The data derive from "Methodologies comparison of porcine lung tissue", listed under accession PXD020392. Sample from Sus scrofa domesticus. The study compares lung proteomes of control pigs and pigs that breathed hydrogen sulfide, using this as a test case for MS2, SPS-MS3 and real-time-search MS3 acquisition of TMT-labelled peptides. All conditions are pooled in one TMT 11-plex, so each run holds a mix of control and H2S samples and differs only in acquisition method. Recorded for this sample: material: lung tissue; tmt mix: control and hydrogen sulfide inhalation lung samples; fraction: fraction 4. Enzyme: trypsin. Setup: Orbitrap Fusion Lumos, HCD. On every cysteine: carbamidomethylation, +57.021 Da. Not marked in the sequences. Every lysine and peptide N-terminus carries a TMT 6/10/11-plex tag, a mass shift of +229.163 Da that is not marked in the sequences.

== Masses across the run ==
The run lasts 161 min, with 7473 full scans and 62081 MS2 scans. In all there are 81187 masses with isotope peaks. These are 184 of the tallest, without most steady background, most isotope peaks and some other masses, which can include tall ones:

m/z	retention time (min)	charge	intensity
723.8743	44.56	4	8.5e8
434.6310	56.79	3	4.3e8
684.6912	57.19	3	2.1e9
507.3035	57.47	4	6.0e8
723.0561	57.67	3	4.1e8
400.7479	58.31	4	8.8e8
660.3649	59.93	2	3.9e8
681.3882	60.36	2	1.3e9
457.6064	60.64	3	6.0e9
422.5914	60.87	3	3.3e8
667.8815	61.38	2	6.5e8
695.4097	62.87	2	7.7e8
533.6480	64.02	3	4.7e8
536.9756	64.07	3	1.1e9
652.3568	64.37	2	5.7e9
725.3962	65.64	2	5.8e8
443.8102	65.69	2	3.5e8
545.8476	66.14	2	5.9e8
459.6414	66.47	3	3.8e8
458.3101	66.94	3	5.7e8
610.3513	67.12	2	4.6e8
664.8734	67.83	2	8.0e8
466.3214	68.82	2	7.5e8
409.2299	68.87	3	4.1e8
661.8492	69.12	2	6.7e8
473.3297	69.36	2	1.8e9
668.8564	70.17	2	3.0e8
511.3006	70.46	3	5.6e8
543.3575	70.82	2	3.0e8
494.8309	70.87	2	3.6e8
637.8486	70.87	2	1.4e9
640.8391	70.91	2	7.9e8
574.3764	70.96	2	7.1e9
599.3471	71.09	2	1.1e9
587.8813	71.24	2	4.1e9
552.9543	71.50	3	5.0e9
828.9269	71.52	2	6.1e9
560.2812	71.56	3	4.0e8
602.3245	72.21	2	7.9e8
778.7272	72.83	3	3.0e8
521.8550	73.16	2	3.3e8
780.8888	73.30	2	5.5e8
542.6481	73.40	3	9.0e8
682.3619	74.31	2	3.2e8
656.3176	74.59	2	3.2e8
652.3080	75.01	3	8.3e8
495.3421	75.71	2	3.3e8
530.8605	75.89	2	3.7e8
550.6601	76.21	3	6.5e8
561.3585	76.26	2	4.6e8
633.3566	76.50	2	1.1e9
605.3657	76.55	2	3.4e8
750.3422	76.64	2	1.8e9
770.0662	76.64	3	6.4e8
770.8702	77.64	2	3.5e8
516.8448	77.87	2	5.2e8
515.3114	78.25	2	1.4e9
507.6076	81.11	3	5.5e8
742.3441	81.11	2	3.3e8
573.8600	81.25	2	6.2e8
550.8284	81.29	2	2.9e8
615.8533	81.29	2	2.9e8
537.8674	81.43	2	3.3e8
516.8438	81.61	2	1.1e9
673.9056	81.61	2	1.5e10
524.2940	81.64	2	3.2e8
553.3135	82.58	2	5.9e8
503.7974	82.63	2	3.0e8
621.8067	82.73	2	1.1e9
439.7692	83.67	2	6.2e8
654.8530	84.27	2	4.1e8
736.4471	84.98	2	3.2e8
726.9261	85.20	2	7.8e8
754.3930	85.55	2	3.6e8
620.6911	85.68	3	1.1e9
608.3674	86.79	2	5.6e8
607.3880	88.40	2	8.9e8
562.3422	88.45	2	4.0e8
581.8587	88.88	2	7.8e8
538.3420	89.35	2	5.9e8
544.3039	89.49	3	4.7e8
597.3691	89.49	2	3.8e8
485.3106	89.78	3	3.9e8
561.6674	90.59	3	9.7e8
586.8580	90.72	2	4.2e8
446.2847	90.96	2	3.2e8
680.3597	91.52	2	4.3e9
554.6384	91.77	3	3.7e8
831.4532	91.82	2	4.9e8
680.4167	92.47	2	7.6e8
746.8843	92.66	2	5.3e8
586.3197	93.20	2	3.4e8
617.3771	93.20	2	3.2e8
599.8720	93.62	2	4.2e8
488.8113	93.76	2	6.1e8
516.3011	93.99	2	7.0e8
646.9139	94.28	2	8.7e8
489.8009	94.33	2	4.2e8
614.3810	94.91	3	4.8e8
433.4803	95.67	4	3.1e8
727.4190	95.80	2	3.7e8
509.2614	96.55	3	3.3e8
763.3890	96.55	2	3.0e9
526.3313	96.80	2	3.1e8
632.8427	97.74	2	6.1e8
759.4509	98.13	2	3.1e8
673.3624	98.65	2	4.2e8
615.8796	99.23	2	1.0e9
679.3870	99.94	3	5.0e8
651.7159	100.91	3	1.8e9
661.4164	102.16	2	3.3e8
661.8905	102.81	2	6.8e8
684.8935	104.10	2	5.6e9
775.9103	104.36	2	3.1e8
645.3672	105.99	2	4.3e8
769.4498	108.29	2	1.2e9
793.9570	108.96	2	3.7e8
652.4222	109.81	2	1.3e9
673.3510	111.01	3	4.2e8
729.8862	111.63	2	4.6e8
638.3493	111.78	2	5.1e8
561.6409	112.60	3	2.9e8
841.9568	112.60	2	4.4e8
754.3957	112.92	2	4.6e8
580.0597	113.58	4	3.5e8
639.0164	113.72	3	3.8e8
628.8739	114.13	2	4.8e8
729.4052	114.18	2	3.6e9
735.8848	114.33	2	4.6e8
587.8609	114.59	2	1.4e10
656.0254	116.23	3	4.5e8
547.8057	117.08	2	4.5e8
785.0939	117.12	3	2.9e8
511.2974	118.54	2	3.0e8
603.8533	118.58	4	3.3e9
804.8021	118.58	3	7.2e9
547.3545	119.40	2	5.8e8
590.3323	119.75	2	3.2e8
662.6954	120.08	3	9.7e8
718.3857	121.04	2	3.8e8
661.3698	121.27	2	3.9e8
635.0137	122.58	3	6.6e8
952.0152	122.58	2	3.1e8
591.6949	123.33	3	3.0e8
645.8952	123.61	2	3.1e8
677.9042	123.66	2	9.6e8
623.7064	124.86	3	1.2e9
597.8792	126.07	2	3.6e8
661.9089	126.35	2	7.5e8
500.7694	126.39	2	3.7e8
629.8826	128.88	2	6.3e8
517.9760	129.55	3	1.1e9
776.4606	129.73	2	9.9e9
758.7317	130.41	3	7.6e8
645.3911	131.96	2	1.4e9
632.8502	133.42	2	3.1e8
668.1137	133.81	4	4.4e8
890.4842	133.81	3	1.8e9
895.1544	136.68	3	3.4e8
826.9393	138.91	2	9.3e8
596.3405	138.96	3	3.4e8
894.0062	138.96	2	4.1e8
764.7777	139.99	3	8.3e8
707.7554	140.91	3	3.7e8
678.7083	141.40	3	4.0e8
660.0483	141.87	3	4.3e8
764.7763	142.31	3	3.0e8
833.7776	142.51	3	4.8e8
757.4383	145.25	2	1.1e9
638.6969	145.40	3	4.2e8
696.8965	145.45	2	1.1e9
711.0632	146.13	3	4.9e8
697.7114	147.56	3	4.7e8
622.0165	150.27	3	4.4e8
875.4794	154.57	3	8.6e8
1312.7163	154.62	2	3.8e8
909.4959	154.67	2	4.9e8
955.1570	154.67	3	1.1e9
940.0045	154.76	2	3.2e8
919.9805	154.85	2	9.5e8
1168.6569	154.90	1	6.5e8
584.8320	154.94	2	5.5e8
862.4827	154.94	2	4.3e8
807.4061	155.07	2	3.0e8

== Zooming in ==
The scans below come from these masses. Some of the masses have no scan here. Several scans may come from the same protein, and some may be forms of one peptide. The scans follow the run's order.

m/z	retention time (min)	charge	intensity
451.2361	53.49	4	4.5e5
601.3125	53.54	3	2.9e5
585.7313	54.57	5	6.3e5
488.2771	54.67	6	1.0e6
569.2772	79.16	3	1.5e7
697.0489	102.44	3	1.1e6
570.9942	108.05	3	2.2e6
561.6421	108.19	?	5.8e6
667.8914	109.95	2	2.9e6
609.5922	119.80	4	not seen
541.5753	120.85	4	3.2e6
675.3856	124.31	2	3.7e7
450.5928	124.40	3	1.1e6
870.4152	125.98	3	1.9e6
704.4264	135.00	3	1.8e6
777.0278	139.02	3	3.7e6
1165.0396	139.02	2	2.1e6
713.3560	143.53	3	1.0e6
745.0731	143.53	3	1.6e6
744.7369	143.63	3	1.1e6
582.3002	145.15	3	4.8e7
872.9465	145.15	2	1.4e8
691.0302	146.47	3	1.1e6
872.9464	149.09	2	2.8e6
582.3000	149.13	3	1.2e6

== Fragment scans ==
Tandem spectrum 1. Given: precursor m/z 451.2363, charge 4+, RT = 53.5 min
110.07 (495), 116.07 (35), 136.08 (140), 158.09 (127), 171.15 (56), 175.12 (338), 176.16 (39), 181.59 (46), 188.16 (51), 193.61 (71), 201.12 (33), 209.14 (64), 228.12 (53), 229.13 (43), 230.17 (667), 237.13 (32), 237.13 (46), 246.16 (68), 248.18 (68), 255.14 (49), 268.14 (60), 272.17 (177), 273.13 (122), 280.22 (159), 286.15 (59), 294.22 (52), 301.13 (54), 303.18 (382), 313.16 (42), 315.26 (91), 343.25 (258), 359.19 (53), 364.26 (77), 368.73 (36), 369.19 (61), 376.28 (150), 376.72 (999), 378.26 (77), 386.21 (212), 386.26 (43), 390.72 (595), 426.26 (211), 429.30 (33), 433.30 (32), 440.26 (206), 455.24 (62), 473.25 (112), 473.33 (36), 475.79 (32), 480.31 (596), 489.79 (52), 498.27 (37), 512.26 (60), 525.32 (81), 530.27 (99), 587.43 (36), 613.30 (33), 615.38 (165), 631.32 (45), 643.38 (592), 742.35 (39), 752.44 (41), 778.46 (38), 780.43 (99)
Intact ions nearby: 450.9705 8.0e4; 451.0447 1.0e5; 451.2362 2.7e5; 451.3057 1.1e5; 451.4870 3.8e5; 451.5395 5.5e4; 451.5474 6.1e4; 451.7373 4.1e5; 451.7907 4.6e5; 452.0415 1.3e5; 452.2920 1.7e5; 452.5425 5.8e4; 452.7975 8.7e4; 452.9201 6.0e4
Peptide candidates:
* IHYHVVETGSM[+15.9949]GAR (prob. 99%)
From: Transmembrane 9 superfamily member (TM9SF2, A0A8D1CSQ8)
Annotated peaks: y1 (175.12), y2 (246.16), y3 (303.18), b1 (343.25), b2 (480.31), b3 (643.38), b4 (780.43), b4++ (390.72), b5++ (440.26), b6++ (489.79), y1-NH3 (158.09), y2-NH3 (229.13), y3-NH3 (286.15), y4-CH4SO (386.21), y5-CH4SO (473.25), y6-CH4SO (530.27), y7-CH4SO (631.32), a1 (315.26), a3 (615.38), a4 (752.44), int HV-CO (209.14), int HV (237.13), int HY-CO (273.13), int HY (301.13), imm H (110.07), imm Y (136.08), tag ion (230.17)

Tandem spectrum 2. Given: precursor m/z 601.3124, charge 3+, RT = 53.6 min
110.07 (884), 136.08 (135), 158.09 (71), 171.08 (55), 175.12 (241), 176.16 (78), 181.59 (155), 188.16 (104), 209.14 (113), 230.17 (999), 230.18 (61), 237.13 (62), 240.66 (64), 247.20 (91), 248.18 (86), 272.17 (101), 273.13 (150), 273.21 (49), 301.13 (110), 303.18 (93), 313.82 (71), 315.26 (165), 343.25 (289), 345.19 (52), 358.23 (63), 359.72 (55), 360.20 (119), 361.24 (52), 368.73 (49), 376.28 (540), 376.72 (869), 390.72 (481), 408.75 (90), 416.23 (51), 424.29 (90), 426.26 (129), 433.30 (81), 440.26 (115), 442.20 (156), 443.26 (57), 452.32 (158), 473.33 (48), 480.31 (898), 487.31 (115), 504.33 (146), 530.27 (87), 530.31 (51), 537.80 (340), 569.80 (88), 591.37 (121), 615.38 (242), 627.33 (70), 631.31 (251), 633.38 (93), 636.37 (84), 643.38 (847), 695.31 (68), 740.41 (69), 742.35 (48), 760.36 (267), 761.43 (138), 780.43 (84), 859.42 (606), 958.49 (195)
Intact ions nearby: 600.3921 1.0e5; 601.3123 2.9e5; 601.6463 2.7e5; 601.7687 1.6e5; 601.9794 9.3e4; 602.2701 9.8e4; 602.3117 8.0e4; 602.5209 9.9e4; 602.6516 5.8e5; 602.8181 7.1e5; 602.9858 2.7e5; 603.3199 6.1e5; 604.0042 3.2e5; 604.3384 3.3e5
Same neutral mass as scan 1, at another charge and at about the same time. Recurring here: that scan's b1, b2, b3, b4, b4++, b5++, y1 and y3.
Peptide candidates:
* IHYHVVETGSM[+15.9949]GAR (prob. 99%)
From: Transmembrane 9 superfamily member (TM9SF2, A0A8D1CSQ8)
Annotated peaks: y1 (175.12), y3 (303.18), y7 (695.31), b1 (343.25), b2 (480.31), b2++ (240.66), b3 (643.38), b4 (780.43), b4++ (390.72), b5++ (440.26), y1-NH3 (158.09), y6-CH4SO (530.27), y7-CH4SO (631.31), y8-CH4SO (760.36), y9-CH4SO (859.42), y10-CH4SO (958.49), a1 (315.26), a2 (452.32), a3 (615.38), imm H (110.07), imm Y (136.08), tag ion (230.17)

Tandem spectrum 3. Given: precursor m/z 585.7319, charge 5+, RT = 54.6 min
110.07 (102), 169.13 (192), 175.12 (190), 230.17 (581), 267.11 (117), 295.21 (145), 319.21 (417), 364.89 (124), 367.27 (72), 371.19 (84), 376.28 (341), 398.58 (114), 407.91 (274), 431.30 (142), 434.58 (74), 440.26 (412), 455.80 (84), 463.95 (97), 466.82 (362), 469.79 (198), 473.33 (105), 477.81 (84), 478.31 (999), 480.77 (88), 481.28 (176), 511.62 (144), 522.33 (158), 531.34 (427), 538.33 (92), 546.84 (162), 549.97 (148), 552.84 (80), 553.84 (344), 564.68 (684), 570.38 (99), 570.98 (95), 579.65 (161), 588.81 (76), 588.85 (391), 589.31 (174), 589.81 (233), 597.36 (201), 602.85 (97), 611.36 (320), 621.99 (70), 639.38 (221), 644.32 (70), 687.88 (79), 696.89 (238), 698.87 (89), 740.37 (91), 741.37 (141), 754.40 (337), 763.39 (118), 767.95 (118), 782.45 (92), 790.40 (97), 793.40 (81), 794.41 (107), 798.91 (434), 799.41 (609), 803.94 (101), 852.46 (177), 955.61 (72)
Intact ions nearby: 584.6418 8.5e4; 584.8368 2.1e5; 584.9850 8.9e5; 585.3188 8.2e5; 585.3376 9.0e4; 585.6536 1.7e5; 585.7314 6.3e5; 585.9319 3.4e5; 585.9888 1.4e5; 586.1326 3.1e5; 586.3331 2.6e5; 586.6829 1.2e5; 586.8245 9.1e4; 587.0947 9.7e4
Peptide candidates:
* RKPDHEPVDDTDEAQKK (prob. 99%)
From: ADP-ribosylation factor GTPase-activating protein 3 (A0A8D1ZB02)
Annotated peaks: y1 (376.28), y2++ (367.27), y3++ (431.30), y4++ (466.82), y5++ (531.34), y6++ (588.85), y7++ (639.38), y8++ (696.89), y9++ (754.40), y10++ (803.94), y11++ (852.46), b4 (955.61), b4++ (478.31), b4+++ (319.21), b5++ (546.84), b5+++ (364.89), b6++ (611.36), b6+++ (407.91), b7+++ (440.26), b9+++ (511.62), b10+++ (549.97), b12+++ (621.99), y5-H2O++ (522.33), b4-NH3++ (469.79), b5-NH3++ (538.33), b6-NH3++ (602.85), int HE (267.11), imm H (110.07), tag ion (230.17)

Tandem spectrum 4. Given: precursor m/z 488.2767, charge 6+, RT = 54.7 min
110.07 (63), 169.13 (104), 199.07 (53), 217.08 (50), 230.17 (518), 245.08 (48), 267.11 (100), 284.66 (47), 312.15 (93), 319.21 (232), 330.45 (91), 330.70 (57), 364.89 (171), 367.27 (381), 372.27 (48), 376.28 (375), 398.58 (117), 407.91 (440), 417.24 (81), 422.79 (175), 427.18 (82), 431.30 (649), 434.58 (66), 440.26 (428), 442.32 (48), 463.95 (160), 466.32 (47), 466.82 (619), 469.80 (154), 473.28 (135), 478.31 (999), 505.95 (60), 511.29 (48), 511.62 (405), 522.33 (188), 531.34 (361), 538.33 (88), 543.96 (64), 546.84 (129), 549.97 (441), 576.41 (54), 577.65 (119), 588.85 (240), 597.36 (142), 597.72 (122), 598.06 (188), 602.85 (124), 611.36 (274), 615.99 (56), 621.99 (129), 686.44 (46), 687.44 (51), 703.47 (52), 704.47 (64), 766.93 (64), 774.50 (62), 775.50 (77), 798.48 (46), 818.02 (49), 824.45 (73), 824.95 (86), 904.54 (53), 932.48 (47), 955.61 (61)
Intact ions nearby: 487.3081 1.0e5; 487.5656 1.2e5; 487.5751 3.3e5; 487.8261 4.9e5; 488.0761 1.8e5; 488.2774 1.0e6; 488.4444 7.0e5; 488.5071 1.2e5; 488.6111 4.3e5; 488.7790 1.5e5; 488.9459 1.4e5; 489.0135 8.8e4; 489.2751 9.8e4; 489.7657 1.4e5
Same neutral mass as scan 3, in a different charge state and at about the same time. The peaks in common include scan 3's b10+++, b12+++, y1, y2++, y3++, y4++, y5++ and y6++.
Peptide candidates:
* RKPDHEPVDDTDEAQKK (prob. 99%)
From: ADP-ribosylation factor GTPase-activating protein 3 (A0A8D1ZB02)
Annotated peaks: y1 (376.28), y2++ (367.27), y3++ (431.30), y4++ (466.82), y5++ (531.34), y6++ (588.85), b2++ (372.27), b4 (955.61), b4++ (478.31), b4+++ (319.21), b5++ (546.84), b5+++ (364.89), b6++ (611.36), b6+++ (407.91), b7+++ (440.26), b8+++ (473.28), b9++ (766.93), b9+++ (511.62), b10++ (824.45), b10+++ (549.97), b12++ (932.48), b12+++ (621.99), y3-NH3++ (422.79), y5-H2O++ (522.33), b4-NH3++ (469.80), b5-NH3++ (538.33), b6-NH3++ (602.85), int DT-H2O (199.07), int DT (217.08), int DE (245.08), int HE (267.11), int PVD (312.15), int PVDD (427.18), imm H (110.07), tag ion (230.17), b10++ iso1 (824.95)

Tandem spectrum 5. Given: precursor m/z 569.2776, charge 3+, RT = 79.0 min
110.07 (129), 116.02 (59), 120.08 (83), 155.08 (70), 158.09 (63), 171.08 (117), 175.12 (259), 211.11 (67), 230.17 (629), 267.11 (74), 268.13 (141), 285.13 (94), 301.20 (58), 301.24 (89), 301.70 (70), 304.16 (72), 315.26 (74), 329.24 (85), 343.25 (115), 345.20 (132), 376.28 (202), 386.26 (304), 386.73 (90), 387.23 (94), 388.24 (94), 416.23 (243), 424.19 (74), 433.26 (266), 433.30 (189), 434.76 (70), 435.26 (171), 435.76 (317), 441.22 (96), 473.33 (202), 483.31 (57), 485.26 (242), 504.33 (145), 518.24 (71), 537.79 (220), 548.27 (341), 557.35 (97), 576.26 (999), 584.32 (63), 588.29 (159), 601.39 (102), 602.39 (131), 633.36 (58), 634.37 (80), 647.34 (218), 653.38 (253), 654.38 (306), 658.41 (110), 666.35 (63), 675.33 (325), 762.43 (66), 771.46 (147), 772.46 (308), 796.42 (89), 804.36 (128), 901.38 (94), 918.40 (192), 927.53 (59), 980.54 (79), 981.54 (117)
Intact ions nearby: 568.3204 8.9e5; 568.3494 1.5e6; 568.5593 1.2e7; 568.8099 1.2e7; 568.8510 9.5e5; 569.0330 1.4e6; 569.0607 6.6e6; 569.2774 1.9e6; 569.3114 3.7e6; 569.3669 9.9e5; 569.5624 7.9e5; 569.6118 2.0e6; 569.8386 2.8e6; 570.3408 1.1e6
Peptide candidates:
* DACVINSEFHER (prob. 99%)
From: Transmembrane 9 superfamily member (TM9SF2, A0A8D1CSQ8)
Annotated peaks: y1 (175.12), y2 (304.16), y3 (441.22), y4 (588.29), y6 (804.36), y7 (918.40), b1 (345.20), b2 (416.23), b3 (576.26), b4 (675.33), y1-NH3 (158.09), y3-NH3 (424.19), y7-NH3 (901.38), a2 (388.24), a3 (548.27), a4 (647.34), imm H (110.07), imm F (120.08), tag ion (230.17)

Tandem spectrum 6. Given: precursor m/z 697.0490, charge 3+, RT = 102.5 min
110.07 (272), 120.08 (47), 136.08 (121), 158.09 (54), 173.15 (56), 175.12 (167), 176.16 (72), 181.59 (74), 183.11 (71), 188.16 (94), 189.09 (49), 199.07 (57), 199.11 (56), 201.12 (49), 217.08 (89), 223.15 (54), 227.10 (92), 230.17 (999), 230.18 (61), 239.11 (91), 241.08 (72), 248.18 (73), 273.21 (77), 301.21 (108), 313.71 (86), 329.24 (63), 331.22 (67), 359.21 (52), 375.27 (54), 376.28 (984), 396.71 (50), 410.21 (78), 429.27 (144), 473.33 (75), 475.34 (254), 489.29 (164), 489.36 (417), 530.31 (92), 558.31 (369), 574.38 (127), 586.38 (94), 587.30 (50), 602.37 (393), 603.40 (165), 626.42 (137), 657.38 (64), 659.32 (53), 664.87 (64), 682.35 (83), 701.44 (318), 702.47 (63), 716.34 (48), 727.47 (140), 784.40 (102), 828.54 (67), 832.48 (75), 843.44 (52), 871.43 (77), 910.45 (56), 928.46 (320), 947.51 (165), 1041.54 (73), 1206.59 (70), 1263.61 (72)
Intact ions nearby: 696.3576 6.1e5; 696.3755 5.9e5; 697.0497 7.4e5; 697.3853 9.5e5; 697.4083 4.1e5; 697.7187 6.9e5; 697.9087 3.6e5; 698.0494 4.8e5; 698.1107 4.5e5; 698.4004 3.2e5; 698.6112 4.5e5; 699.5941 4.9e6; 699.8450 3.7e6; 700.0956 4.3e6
Peptide candidates:
* AQEPESGLSEEVQVK selected as M+1 (prob. 99%)
From: DNA-dependent protein kinase catalytic subunit (PRKDC, A0A8D0X108)
Annotated peaks: y1 (376.28), y2 (475.34), y3 (603.40), y4 (702.47), b1 (301.21), b2 (429.27), b3 (558.31), b5 (784.40), b6 (871.43), b7 (928.46), b8 (1041.54), y3-NH3 (586.38), b7-H2O (910.45), a1 (273.21), a3 (530.31), a6 (843.44), tag ion (230.17)

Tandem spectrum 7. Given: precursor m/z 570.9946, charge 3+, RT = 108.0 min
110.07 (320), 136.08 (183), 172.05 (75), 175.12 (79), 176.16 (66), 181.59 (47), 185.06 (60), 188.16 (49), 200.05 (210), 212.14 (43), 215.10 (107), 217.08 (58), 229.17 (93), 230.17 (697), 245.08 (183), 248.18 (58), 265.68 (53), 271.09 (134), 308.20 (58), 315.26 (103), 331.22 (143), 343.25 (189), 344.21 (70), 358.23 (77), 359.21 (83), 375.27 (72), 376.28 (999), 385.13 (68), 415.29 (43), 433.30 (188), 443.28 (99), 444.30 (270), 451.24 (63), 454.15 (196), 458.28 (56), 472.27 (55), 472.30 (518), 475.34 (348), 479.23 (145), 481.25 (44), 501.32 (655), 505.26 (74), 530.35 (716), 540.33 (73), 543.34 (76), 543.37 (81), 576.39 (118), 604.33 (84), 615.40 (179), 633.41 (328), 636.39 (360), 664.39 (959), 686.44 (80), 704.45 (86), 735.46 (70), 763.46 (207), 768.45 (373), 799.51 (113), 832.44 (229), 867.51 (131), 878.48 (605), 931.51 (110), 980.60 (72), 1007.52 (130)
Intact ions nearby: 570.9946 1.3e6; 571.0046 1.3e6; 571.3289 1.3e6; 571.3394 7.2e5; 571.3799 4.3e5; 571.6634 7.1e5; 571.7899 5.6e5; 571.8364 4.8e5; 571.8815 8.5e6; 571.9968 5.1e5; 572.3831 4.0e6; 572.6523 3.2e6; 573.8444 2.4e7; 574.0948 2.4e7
Peptide candidates:
* TLGYVDEAGTVK (prob. 99%)
From: SKI2 subunit of superkiller complex (SKIC2, A0ABB5UQS1)
Annotated peaks: y1 (376.28), y2 (475.34), y3 (576.39), y4 (633.41), y5 (704.45), b1 (331.22), b2 (444.30), b3 (501.32), b4 (664.39), b5 (763.46), b6 (878.48), b7 (1007.52), y4-H2O (615.40), y4-H2O++ (308.20), y5-H2O (686.44), y5-NH3++ (344.21), a4 (636.39), a5 (735.46), int VD (215.10), int DE-CO (217.08), int DE (245.08), imm Y (136.08), tag ion (230.17)
Likely co-fragmented peptide: QM[+15.9949]VIDVLHPGK (3+, m/z 571.00): y2 (433.30), b2 (505.26), y3 (530.35), b3 (604.33), b5 (832.44), b6 (931.51)

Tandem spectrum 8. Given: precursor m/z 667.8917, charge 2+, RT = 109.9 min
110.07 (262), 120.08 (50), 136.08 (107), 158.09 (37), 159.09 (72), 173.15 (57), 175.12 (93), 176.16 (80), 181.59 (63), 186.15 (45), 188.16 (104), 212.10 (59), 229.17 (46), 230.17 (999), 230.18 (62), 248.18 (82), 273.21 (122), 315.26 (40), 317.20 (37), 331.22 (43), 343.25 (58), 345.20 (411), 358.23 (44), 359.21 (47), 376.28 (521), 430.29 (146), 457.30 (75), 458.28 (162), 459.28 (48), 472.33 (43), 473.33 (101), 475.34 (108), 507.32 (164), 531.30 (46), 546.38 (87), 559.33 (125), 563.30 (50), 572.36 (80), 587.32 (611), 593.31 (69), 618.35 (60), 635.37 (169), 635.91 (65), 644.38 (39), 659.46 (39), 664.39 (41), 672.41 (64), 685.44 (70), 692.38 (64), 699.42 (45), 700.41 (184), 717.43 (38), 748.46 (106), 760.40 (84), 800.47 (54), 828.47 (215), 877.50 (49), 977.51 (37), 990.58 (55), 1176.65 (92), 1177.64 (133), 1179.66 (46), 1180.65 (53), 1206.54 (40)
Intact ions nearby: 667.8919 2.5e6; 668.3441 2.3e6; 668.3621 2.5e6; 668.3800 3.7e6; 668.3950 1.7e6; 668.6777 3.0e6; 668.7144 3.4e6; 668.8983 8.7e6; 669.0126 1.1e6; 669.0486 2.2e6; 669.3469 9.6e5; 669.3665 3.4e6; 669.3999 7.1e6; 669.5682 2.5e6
Peptide candidates:
* DLEIQMK (prob. 99%)
From: ADP-ribosylation factor GTPase-activating protein 3 (A0A8D1ZB02)
Annotated peaks: y1 (376.28), y2 (507.32), y3 (635.37), y4 (748.46), y5 (877.50), y6 (990.58), b1 (345.20), b2 (458.28), b3 (587.32), b4 (700.41), b5 (828.47), y3-NH3 (618.35), a1 (317.20), a2 (430.29), a3 (559.33), a4 (672.41), a5 (800.47), tag ion (230.17)

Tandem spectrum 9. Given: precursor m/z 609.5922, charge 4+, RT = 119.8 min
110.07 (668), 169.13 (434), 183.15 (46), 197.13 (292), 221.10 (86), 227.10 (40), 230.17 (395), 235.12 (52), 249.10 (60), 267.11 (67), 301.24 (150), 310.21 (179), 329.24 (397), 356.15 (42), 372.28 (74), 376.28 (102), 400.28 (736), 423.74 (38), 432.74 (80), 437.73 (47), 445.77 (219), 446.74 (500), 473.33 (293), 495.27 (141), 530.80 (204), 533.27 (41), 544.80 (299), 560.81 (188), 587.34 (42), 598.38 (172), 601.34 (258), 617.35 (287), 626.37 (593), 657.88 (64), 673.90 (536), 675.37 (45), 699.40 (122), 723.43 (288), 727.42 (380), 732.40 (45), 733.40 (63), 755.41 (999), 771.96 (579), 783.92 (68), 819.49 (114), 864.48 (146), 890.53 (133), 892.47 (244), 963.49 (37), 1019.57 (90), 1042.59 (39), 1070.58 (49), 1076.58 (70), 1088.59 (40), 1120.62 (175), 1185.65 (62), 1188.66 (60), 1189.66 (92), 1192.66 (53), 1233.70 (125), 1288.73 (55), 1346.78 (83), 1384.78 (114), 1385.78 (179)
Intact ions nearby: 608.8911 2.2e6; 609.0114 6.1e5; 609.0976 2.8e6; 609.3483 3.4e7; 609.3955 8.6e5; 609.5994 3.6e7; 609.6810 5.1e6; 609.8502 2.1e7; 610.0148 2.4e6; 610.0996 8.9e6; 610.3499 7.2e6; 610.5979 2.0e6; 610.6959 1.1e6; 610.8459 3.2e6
Peptide candidates: unassigned

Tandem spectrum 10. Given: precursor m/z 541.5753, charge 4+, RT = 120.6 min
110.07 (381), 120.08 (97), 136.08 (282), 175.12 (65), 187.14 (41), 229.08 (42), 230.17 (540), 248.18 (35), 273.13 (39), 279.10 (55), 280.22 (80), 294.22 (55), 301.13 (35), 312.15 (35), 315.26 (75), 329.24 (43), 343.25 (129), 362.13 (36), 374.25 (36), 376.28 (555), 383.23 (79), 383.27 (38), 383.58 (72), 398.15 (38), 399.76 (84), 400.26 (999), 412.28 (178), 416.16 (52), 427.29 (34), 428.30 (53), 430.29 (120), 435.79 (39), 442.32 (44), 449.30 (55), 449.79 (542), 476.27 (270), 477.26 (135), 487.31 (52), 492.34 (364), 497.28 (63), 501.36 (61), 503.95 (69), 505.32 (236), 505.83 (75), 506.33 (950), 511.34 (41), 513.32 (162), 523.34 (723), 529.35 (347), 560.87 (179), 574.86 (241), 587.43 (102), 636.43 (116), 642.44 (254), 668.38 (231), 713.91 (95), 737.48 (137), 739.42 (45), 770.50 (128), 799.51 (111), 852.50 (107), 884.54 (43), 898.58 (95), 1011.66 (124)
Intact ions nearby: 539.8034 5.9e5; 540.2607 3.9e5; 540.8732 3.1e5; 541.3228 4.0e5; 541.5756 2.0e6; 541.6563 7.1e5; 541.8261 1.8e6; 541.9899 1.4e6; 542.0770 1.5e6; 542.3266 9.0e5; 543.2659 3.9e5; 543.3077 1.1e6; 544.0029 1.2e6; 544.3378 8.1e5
Peptide candidates:
* KPDVLHYDTIFK (prob. 99%)
From: Caspase 4, apoptosis-related cysteine peptidase (CASP4, A0A0B8RT56)
Annotated peaks: y1 (376.28), y2 (523.34), y3 (636.43), y4 (737.48), y5 (852.50), b1 (587.43), b1++ (294.22), b3 (799.51), b3++ (400.26), b4 (898.58), b4++ (449.79), b5 (1011.66), b5++ (506.33), b6++ (574.86), b6+++ (383.58), b8++ (713.91), b8+++ (476.27), int HY-CO (273.13), int YD (279.10), int HY (301.13), int PDV (312.15), int HYD (416.16), imm H (110.07), imm F (120.08), imm Y (136.08), tag ion (230.17)
Likely co-fragmented peptide: ISVLQNAYEK (3+, m/z 541.66): b2 (430.29), y2 (505.32), b3 (529.35), b4 (642.44), y3 (668.38), y4 (739.42), b5 (770.50), b6 (884.54)

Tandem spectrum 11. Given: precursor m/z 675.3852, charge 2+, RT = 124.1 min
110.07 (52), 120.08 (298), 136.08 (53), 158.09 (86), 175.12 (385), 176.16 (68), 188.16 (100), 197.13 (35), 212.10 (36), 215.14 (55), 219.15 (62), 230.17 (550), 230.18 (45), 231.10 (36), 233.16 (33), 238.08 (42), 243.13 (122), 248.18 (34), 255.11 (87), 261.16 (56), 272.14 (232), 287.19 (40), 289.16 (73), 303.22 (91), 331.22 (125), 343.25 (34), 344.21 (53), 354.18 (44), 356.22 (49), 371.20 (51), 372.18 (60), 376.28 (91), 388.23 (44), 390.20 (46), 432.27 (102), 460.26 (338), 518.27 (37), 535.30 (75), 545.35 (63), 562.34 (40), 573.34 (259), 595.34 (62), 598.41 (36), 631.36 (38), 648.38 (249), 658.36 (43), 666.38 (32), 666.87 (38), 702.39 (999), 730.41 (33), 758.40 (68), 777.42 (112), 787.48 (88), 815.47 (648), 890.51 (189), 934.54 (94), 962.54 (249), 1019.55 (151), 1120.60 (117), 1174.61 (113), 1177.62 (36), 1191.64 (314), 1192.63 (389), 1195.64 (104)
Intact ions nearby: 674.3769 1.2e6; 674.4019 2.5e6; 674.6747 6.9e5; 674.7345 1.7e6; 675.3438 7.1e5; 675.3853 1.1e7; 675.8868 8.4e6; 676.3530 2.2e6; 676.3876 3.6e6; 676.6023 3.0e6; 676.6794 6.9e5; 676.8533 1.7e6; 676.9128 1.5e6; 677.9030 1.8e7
Peptide candidates:
* TEIELFVNR (prob. 99%)
From: Transmembrane 9 superfamily member (TM9SF2, A0A8D1CSQ8)
Annotated peaks: y1 (175.12), y2 (289.16), y3 (388.23), y4 (535.30), y5 (648.38), y6 (777.42), y7 (890.51), y8 (1019.55), b1 (331.22), b2 (460.26), b3 (573.34), b4 (702.39), b5 (815.47), b6 (962.54), y1-NH3 (158.09), y2-NH3 (272.14), y3-NH3 (371.20), y4-NH3 (518.27), y5-NH3 (631.36), a1 (303.22), a2 (432.27), a3 (545.35), a5 (787.48), a6 (934.54), parent-H2O++ (666.38), parent-NH3++ (666.87), int EI-CO (215.14), int LF-CO (233.16), int EI (243.13), int LF (261.16), int IEL (356.22), int EIE (372.18), int ELF (390.20), imm F (120.08), tag ion (230.17)

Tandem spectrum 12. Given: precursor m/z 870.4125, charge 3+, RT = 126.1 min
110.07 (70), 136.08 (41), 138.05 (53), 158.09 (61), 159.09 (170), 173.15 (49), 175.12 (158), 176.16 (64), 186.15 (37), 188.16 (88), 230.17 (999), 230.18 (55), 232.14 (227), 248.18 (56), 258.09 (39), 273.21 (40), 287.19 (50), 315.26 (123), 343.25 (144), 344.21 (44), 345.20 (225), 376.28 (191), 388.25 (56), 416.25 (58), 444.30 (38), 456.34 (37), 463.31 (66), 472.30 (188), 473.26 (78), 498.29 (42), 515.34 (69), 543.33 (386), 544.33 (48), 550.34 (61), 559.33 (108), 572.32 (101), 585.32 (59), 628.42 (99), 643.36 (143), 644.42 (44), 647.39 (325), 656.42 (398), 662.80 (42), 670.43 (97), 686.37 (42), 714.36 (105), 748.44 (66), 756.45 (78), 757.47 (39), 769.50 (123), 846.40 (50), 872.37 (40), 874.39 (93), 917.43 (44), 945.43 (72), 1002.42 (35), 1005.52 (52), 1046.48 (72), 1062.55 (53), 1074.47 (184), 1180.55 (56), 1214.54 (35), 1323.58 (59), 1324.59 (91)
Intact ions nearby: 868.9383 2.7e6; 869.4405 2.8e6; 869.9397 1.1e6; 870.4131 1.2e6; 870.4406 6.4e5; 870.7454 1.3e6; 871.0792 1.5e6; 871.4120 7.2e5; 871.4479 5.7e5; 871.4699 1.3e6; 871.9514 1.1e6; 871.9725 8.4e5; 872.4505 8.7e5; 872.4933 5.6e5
Peptide candidates:
* GGPGSECAEWTWGPCTPSSK (prob. 99%)
From: Midkine (MDK, A0A8D1ULG8)
Annotated peaks: y1 (376.28), y2 (463.31), y3 (550.34), y4 (647.39), y5 (748.44), y7 (1005.52), y8 (1062.55), b1 (287.19), b2 (344.21), b4 (498.29), b5 (585.32), b6 (714.36), b7 (874.39), b8 (945.43), b9 (1074.47), a6 (686.37), a7 (846.40), a8 (917.43), a9 (1046.48), imm W (159.09), tag ion (230.17)

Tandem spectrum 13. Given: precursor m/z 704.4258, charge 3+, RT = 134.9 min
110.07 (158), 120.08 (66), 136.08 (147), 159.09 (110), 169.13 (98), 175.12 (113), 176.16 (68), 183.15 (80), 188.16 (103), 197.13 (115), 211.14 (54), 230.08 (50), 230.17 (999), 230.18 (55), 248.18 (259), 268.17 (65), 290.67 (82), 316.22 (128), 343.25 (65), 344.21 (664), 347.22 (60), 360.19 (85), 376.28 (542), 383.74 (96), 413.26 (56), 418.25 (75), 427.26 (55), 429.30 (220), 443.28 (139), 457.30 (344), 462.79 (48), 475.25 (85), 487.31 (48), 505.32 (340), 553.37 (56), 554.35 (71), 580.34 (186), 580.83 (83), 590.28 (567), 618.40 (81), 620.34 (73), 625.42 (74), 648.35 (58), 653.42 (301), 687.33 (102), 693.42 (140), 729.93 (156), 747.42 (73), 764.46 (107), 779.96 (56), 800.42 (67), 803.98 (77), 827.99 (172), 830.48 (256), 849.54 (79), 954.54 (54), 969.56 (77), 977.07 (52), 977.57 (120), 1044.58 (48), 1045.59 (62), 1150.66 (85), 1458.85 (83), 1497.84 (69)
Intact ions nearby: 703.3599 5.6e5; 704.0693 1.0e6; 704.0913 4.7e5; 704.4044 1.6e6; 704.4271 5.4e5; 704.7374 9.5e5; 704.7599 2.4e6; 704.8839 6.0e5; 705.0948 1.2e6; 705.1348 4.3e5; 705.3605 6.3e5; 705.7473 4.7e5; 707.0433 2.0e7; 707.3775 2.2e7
Peptide candidates:
* NLPVPVYLRPLDEK (prob. 99%)
From: C-Jun-amino-terminal kinase-interacting protein 4 (SPAG9, A0A0B8RZ38)
Annotated peaks: y1 (376.28), y2 (505.32), y3 (620.34), y5 (830.48), y10 (1458.85), y10++ (729.93), y12++ (827.99), b1 (344.21), b2 (457.30), b3 (554.35), b4 (653.42), b6 (849.54), b12++ (803.98), y2-H2O (487.31), y6-NH3 (969.56), a1 (316.22), a2 (429.30), a4 (625.42), int PV-CO (169.13), int LP-CO (183.15), int PV (197.13), int LP (211.14), int PVY (360.19), imm Y (136.08), tag ion (230.17)
Likely co-fragmented peptide: NVHLAPGWLM[+15.9949]QLEK (3+, m/z 704.07): b2 (443.28), b3 (580.34), y3 (618.40), b4 (693.42), b5 (764.46)

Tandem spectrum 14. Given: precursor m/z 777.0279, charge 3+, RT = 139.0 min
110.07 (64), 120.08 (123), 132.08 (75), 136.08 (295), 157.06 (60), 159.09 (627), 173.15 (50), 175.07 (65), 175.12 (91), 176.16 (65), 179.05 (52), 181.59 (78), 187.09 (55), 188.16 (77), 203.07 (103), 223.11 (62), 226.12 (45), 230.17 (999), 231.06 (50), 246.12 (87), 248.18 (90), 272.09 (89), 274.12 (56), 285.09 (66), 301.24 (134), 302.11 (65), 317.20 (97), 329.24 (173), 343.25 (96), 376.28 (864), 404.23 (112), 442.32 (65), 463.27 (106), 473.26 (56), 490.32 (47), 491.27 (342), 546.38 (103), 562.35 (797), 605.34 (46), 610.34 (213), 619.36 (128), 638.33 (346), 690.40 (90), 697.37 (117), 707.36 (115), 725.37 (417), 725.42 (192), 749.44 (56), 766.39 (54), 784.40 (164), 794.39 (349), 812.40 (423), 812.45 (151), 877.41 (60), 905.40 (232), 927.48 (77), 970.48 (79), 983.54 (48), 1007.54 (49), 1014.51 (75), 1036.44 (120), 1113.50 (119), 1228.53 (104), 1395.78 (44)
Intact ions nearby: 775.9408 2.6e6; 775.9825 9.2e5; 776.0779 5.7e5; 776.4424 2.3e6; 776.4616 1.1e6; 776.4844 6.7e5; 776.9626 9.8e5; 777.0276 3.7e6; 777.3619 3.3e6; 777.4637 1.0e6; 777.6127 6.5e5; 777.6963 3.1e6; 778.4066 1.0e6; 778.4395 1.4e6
Peptide candidates:
* SSSFSSWDDSSDSYWK (prob. 99%)
From: ADP-ribosylation factor GTPase-activating protein 3 (A0A8D1ZB02)
Annotated peaks: y1 (376.28), y2 (562.35), y3 (725.42), y4 (812.45), y5 (927.48), y6 (1014.51), b1 (317.20), b2 (404.23), b3 (491.27), b4 (638.33), b5 (725.37), b6 (812.40), b8 (1113.50), b9 (1228.53), b3-H2O (473.26), b5-H2O (707.36), b6-H2O (794.39), a3 (463.27), a4 (610.34), a5 (697.37), a6 (784.40), int SS-H2O (157.06), int SS (175.07), int DS (203.07), int DD (231.06), int SW-CO (246.12), int SW (274.12), int WD (302.11), imm F (120.08), imm Y (136.08), imm W (159.09), tag ion (230.17)

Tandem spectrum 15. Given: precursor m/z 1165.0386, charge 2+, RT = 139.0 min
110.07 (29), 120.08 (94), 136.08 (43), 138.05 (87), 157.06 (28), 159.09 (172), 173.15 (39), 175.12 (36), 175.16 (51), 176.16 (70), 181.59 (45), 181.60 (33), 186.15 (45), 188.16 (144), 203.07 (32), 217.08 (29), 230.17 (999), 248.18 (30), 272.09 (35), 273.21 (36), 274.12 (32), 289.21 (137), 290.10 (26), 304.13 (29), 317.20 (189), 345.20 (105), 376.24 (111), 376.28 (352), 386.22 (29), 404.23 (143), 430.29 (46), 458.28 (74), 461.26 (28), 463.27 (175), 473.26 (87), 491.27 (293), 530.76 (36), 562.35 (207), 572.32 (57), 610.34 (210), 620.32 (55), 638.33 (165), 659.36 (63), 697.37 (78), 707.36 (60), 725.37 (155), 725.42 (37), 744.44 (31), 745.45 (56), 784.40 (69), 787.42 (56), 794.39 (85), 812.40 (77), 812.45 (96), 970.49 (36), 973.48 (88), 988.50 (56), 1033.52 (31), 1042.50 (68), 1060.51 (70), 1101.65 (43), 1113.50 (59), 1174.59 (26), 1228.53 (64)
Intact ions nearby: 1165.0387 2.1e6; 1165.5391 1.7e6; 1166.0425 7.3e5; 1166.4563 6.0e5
The same neutral mass as scan 14, in a different charge state and at about the same time. The peaks in common include that scan's b5, b6, b8, b9, y1, y2, y3 and y4.
Peptide candidates:
* SSSFSSWDDSSDSYWK (prob. 99%)
From: ADP-ribosylation factor GTPase-activating protein 3 (A0A8D1ZB02)
Annotated peaks: y1 (376.28), y2 (562.35), y3 (725.42), y4 (812.45), b1 (317.20), b2 (404.23), b3 (491.27), b4 (638.33), b5 (725.37), b6 (812.40), b8 (1113.50), b9 (1228.53), b2-H2O (386.22), b3-H2O (473.26), b4-H2O (620.32), b5-H2O (707.36), b6-H2O (794.39), a1 (289.21), a2 (376.24), a3 (463.27), a4 (610.34), a5 (697.37), a6 (784.40), int DS (203.07), int DSS-H2O (272.09), int SW (274.12), int DSS (290.10), imm F (120.08), imm Y (136.08), imm W (159.09), tag ion (230.17)

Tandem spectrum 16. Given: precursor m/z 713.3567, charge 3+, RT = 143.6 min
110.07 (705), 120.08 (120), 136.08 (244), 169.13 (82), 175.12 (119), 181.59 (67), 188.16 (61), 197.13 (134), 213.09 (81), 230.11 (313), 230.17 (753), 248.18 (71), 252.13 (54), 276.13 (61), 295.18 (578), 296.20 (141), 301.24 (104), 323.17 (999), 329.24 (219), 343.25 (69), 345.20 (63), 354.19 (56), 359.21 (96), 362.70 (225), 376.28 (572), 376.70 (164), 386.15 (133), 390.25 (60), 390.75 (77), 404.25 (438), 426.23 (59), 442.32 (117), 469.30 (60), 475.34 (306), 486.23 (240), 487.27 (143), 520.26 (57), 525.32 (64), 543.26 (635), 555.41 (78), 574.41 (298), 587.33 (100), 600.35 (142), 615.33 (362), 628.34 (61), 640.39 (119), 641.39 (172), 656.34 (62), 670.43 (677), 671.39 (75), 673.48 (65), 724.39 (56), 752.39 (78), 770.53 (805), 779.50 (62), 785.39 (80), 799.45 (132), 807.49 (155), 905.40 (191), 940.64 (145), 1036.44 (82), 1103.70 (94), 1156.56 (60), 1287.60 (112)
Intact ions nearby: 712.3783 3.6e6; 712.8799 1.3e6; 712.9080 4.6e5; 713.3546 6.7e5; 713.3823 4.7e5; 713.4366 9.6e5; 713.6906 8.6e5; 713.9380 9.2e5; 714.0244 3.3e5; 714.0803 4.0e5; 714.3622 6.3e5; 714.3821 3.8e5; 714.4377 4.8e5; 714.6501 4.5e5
Peptide candidates:
* EQQHVMEELFQSTFR (prob. 99%)
From: DNA-dependent protein kinase catalytic subunit (PRKDC, A0A8D0X108)
Annotated peaks: y1 (175.12), y6 (785.39), y9 (1156.56), y10 (1287.60), b1 (359.21), b2 (487.27), b3 (615.33), b4 (752.39), b4++ (376.70), b5++ (426.23), a3 (587.33), a4 (724.39), imm H (110.07), imm F (120.08), tag ion (230.17)

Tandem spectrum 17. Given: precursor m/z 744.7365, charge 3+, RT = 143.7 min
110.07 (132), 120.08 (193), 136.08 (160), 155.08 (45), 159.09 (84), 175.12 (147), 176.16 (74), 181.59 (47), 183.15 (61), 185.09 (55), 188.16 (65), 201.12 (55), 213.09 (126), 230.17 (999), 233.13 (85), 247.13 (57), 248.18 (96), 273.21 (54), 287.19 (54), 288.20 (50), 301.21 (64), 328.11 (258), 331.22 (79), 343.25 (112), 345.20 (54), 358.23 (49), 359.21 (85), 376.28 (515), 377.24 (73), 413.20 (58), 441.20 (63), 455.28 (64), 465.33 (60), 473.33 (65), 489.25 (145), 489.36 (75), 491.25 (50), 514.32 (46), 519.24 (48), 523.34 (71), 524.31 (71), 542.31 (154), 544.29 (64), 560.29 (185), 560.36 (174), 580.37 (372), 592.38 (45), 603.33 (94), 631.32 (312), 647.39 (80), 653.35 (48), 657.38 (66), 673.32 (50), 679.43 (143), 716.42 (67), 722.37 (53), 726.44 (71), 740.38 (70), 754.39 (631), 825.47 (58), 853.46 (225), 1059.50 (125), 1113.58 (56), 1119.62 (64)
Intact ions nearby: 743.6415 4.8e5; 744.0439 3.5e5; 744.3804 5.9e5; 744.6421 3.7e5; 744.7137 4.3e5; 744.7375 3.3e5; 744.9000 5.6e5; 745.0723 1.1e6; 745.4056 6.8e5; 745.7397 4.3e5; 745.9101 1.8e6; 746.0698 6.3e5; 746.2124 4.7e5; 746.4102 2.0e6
Peptide candidates:
* GPASPDVPYPDDLVGFK (prob. 99%)
From: SKI2 subunit of superkiller complex (SKIC2, A0ABB5UQS1)
Annotated peaks: y1 (376.28), y2 (523.34), y3 (580.37), y4 (679.43), y8 (1119.62), b1 (287.19), b3 (455.28), b4 (542.31), b6 (754.39), b7 (853.46), b9 (1113.58), b4-H2O (524.31), a4 (514.32), a7 (825.47), int PDD (328.11), int PDDL (441.20), imm F (120.08), imm Y (136.08), tag ion (230.17)

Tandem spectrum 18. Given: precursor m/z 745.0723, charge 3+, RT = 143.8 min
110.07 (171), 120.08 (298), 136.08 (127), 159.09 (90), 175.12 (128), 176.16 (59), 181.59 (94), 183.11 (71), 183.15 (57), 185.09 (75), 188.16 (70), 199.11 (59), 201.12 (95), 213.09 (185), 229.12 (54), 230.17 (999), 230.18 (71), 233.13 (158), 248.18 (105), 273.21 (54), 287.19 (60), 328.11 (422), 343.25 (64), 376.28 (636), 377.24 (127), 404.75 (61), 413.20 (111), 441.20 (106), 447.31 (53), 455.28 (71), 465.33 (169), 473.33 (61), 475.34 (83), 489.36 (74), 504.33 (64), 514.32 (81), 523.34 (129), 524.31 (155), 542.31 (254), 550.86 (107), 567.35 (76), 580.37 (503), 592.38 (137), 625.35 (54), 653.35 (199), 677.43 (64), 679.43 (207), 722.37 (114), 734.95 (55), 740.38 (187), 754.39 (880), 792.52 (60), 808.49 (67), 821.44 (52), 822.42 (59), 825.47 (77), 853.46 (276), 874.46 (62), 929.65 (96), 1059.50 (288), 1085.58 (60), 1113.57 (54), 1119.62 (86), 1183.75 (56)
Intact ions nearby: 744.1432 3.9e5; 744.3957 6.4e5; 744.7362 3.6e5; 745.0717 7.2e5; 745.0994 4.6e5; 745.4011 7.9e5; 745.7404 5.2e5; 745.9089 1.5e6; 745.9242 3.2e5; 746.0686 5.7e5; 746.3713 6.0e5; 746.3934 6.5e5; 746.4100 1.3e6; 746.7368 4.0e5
Peptide candidates:
* GPASPDVPYPDDLVGFK selected as M+1 (prob. 99%)
From: SKI2 subunit of superkiller complex (SKIC2, A0ABB5UQS1)
Annotated peaks: y1 (376.28), y2 (523.34), y3 (580.37), y4 (679.43), y5 (792.52), y8 (1119.62), b1 (287.19), b3 (455.28), b4 (542.31), b6 (754.39), b7 (853.46), b9 (1113.57), b4-H2O (524.31), a4 (514.32), a7 (825.47), a9 (1085.58), int PDD (328.11), int PDDL (441.20), imm F (120.08), imm Y (136.08), tag ion (230.17)

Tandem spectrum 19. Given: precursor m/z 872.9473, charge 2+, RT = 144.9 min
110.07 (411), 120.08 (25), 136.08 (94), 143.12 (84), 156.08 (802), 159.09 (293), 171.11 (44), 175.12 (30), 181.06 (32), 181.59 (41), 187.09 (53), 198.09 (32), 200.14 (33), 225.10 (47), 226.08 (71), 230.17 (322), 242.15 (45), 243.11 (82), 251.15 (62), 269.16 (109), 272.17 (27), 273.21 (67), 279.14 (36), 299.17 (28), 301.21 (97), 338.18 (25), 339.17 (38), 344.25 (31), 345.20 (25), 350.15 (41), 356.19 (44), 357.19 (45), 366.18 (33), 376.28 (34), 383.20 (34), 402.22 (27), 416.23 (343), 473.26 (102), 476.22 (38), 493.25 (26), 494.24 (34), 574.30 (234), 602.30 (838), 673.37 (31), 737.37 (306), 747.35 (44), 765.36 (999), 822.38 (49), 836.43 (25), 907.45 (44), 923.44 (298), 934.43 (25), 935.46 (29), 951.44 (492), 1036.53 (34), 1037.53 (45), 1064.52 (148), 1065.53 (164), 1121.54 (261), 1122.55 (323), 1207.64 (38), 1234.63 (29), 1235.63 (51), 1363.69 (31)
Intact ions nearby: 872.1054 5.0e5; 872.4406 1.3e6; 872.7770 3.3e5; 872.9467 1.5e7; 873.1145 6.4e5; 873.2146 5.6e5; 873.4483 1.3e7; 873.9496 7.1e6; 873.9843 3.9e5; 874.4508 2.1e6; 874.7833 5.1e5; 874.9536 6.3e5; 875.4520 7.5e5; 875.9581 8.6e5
Peptide candidates:
* ADGEYWLGLQNLH (prob. 99%)
From: Microfibril-associated glycoprotein 4 (A0A8D1KC06)
Annotated peaks: y1 (156.08), y2 (269.16), y3 (383.20), b1 (301.21), b2 (416.23), b3 (473.26), b4 (602.30), b5 (765.36), b6 (951.44), b7 (1064.52), b8 (1121.54), b9 (1234.63), y2-H2O (251.15), y3-NH3 (366.18), y4-H2O (493.25), y4-NH3 (494.24), b5-H2O (747.35), a1 (273.21), a4 (574.30), a5 (737.37), a6 (923.44), a7 (1036.53), int LG-CO (143.12), int LG (171.11), int LQ (242.15), int QN (243.11), int GLQ (299.17), int YW (350.15), int LQN (356.19), int WLG (357.19), imm H (110.07), imm Y (136.08), imm W (159.09), tag ion (230.17), b7 iso1 (1065.53), b8 iso1 (1122.55)

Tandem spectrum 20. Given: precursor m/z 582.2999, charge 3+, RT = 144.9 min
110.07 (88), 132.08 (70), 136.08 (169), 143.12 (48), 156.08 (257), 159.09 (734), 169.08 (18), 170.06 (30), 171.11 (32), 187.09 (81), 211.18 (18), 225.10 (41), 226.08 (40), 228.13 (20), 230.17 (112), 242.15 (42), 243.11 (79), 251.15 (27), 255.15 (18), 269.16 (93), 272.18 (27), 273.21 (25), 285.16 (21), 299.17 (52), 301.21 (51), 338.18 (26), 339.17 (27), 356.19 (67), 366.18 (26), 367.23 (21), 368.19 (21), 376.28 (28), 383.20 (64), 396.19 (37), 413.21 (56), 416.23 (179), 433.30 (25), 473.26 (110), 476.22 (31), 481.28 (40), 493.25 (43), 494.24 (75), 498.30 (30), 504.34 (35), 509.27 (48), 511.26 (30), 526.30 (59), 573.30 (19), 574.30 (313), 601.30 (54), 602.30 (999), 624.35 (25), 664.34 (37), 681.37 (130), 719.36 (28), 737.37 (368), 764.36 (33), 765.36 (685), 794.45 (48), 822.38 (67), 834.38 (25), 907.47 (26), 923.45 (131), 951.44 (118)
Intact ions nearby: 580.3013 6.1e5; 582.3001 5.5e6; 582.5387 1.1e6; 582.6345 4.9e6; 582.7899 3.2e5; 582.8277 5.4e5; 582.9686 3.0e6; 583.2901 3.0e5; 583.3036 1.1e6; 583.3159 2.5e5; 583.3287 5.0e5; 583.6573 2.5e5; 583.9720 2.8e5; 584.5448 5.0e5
Same neutral mass as scan 19, at another charge and at about the same time. Shared peaks include that scan's b2, b3, b4, b5, b6, y1, y2 and y3.
Peptide candidates:
* ADGEYWLGLQNLH (prob. 99%)
From: Microfibril-associated glycoprotein 4 (A0A8D1KC06)
Annotated peaks: y1 (156.08), y2 (269.16), y3 (383.20), y4 (511.26), y5 (624.35), y6 (681.37), y7 (794.45), b1 (301.21), b2 (416.23), b3 (473.26), b4 (602.30), b5 (765.36), b6 (951.44), y2-H2O (251.15), y3-NH3 (366.18), y4-H2O (493.25), y4-NH3 (494.24), y6-NH3 (664.34), a1 (273.21), a4 (574.30), a5 (737.37), a6 (923.45), int LG-CO (143.12), int LG (171.11), int NL (228.13), int LQ (242.15), int QN (243.11), int GLQ (299.17), int LQN (356.19), int GLQN (413.21), imm H (110.07), imm Y (136.08), imm W (159.09), tag ion (230.17)

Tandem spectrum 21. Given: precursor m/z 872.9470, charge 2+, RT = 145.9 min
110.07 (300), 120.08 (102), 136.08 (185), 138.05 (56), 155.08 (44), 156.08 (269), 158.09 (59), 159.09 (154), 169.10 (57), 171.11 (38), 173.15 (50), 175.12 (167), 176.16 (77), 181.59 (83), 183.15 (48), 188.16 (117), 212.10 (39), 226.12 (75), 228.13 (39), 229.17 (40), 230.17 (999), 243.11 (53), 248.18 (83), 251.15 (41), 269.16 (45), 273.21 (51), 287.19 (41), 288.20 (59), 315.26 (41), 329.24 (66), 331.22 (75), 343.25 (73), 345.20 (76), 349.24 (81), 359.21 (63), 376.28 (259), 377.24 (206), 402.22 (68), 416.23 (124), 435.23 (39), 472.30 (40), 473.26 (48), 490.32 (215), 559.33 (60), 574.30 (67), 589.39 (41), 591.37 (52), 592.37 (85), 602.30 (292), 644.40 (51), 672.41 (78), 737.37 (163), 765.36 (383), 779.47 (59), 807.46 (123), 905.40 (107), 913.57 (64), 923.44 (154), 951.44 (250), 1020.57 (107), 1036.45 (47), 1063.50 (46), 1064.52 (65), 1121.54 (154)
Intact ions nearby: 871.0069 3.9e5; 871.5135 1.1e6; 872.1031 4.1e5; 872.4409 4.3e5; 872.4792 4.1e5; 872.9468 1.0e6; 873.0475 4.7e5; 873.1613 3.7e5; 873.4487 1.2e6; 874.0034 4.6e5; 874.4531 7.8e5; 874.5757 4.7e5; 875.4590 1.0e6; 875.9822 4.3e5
The same precursor as scan 19. Recurring here: scan 19's b3, b4, b5, b6, b7, b8, y1 and y2.
Peptide candidates:
* ADGEYWLGLQNLH (prob. 99%)
From: Microfibril-associated glycoprotein 4 (A0A8D1KC06)
Annotated peaks: y1 (156.08), y2 (269.16), b2 (416.23), b3 (473.26), b4 (602.30), b5 (765.36), b6 (951.44), b7 (1064.52), b8 (1121.54), y2-H2O (251.15), a1 (273.21), a4 (574.30), a5 (737.37), a6 (923.44), imm H (110.07), imm Y (136.08), imm W (159.09), tag ion (230.17)

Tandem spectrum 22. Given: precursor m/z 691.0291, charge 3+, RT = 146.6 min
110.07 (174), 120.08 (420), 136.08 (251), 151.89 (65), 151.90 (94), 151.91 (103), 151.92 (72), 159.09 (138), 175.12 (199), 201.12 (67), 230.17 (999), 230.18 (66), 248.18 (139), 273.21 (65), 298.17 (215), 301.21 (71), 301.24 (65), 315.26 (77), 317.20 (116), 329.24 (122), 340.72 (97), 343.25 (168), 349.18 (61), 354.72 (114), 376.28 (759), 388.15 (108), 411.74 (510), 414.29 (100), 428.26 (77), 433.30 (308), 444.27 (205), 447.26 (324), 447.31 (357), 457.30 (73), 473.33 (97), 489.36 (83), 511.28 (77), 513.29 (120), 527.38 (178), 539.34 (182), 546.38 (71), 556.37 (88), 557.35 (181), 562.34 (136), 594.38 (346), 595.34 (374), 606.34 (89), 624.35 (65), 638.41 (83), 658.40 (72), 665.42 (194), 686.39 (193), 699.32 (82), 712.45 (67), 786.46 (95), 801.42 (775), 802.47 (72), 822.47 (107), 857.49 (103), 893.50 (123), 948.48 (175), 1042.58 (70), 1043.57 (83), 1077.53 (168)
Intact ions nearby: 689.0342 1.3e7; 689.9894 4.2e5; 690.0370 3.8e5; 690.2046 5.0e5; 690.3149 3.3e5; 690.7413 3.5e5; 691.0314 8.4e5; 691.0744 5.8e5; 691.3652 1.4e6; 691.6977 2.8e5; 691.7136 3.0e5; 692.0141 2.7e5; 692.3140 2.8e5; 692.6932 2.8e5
Peptide candidates:
* VDLEDFENNTAFAK (prob. 99%)
From: Microfibril-associated glycoprotein 4 (A0A8D1KC06)
Annotated peaks: y1 (376.28), y2 (447.31), y3 (594.38), y4 (665.42), b1 (329.24), b2 (444.27), b3 (557.35), b4 (686.39), b5 (801.42), b6 (948.48), b7 (1077.53), b3-H2O (539.34), a1 (301.24), a4 (658.40), imm F (120.08), tag ion (230.17)
Likely co-fragmented peptide: IAIGQTDNIIYVYK (3+, m/z 690.41): b2 (414.29), b3 (527.38), y3 (638.41), b5 (712.45), b8 (1042.58)

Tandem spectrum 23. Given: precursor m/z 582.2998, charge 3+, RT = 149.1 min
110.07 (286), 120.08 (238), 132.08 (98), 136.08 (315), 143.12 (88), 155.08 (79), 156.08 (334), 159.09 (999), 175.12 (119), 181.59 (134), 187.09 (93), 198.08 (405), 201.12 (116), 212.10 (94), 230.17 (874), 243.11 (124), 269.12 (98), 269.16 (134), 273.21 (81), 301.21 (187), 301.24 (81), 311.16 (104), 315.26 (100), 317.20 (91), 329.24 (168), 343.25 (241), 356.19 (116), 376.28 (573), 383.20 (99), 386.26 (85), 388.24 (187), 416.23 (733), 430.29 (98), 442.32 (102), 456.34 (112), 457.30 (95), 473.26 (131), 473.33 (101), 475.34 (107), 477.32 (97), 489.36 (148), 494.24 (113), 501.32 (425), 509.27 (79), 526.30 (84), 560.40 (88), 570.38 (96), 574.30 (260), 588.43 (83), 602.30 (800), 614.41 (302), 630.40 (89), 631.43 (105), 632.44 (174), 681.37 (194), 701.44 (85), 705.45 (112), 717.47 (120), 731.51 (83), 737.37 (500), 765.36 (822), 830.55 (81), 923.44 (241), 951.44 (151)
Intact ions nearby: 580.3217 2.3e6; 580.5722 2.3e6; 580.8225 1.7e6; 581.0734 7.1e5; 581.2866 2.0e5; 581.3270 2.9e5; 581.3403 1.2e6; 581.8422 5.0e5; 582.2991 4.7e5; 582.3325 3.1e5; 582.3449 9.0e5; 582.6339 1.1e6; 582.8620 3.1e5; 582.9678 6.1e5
Same precursor as scan 20, but 4 min later. Shared peaks include scan 20's b3, b4, b5, b6, y1, y2, y3 and y6.
Peptide candidates:
* ADGEYWLGLQNLH (prob. 99%)
From: Microfibril-associated glycoprotein 4 (A0A8D1KC06)
Annotated peaks: y1 (156.08), y2 (269.16), y3 (383.20), y6 (681.37), b1 (301.21), b2 (416.23), b3 (473.26), b4 (602.30), b5 (765.36), b6 (951.44), y4-NH3 (494.24), a1 (273.21), a2 (388.24), a4 (574.30), a5 (737.37), a6 (923.44), int QN (243.11), int LQN (356.19), imm H (110.07), imm Y (136.08), imm W (159.09), tag ion (230.17)

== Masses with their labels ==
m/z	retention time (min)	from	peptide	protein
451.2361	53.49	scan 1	IHYHVVETGSM[+15.9949]GAR	TM9SF2
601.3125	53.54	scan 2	IHYHVVETGSM[+15.9949]GAR	TM9SF2
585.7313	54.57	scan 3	RKPDHEPVDDTDEAQKK	ADP-ribosylation factor GTPase-activating protein 3 (A0A8D1ZB02)
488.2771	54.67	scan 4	RKPDHEPVDDTDEAQKK	ADP-ribosylation factor GTPase-activating protein 3 (A0A8D1ZB02)
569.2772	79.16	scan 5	DACVINSEFHER	TM9SF2
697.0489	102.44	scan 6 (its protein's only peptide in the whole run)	AQEPESGLSEEVQVK selected as M+1	PRKDC (rests on one peptide)
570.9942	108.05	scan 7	TLGYVDEAGTVK	SKIC2
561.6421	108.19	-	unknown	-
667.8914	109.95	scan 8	DLEIQMK	ADP-ribosylation factor GTPase-activating protein 3 (A0A8D1ZB02)
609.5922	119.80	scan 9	unknown	-
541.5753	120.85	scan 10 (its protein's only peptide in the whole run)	KPDVLHYDTIFK	CASP4 (rests on one peptide)
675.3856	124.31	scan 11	TEIELFVNR	TM9SF2
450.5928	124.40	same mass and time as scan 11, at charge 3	TEIELFVNR	TM9SF2
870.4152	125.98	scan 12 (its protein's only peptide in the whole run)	GGPGSECAEWTWGPCTPSSK	MDK (rests on one peptide)
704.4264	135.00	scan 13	NLPVPVYLRPLDEK	SPAG9
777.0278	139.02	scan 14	SSSFSSWDDSSDSYWK	ADP-ribosylation factor GTPase-activating protein 3 (A0A8D1ZB02)
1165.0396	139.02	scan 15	SSSFSSWDDSSDSYWK	ADP-ribosylation factor GTPase-activating protein 3 (A0A8D1ZB02)
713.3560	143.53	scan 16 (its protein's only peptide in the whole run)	EQQHVMEELFQSTFR	PRKDC (rests on one peptide)
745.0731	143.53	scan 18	GPASPDVPYPDDLVGFK selected as M+1	SKIC2
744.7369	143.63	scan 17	GPASPDVPYPDDLVGFK	SKIC2
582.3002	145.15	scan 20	ADGEYWLGLQNLH	Microfibril-associated glycoprotein 4 (A0A8D1KC06)
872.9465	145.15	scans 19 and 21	ADGEYWLGLQNLH	Microfibril-associated glycoprotein 4 (A0A8D1KC06)
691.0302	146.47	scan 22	VDLEDFENNTAFAK	Microfibril-associated glycoprotein 4 (A0A8D1KC06)
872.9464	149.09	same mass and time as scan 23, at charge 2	ADGEYWLGLQNLH	Microfibril-associated glycoprotein 4 (A0A8D1KC06)
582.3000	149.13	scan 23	ADGEYWLGLQNLH	Microfibril-associated glycoprotein 4 (A0A8D1KC06)

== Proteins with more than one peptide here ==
- Scans 1, 2, 5 and 11: 3 peptides of Transmembrane 9 superfamily member (TM9SF2, A0A8D1CSQ8). These scans cover residues 58-66, 192-203 and 216-229 of its 686 residues.
- Scans 3, 4, 8, 14 and 15: 3 peptides of ADP-ribosylation factor GTPase-activating protein 3 (A0A8D1ZB02). These scans cover residues 282-288, 366-381 and 405-421 of its 643 residues.
- Scans 6 and 16: 2 peptides of DNA-dependent protein kinase catalytic subunit (PRKDC, A0A8D0X108). These scans cover residues 1778-1792 and 4101-4115 of its 4138 residues.
- Scans 7, 17 and 18: 2 peptides of SKI2 subunit of superkiller complex (SKIC2, A0ABB5UQS1). These scans cover residues 889-905 and 1064-1075 of its 1254 residues.
- Scans 19, 20, 21, 22 and 23: 2 peptides of Microfibril-associated glycoprotein 4 (A0A8D1KC06). These scans cover residues 193-205 and 217-230 of its 342 residues.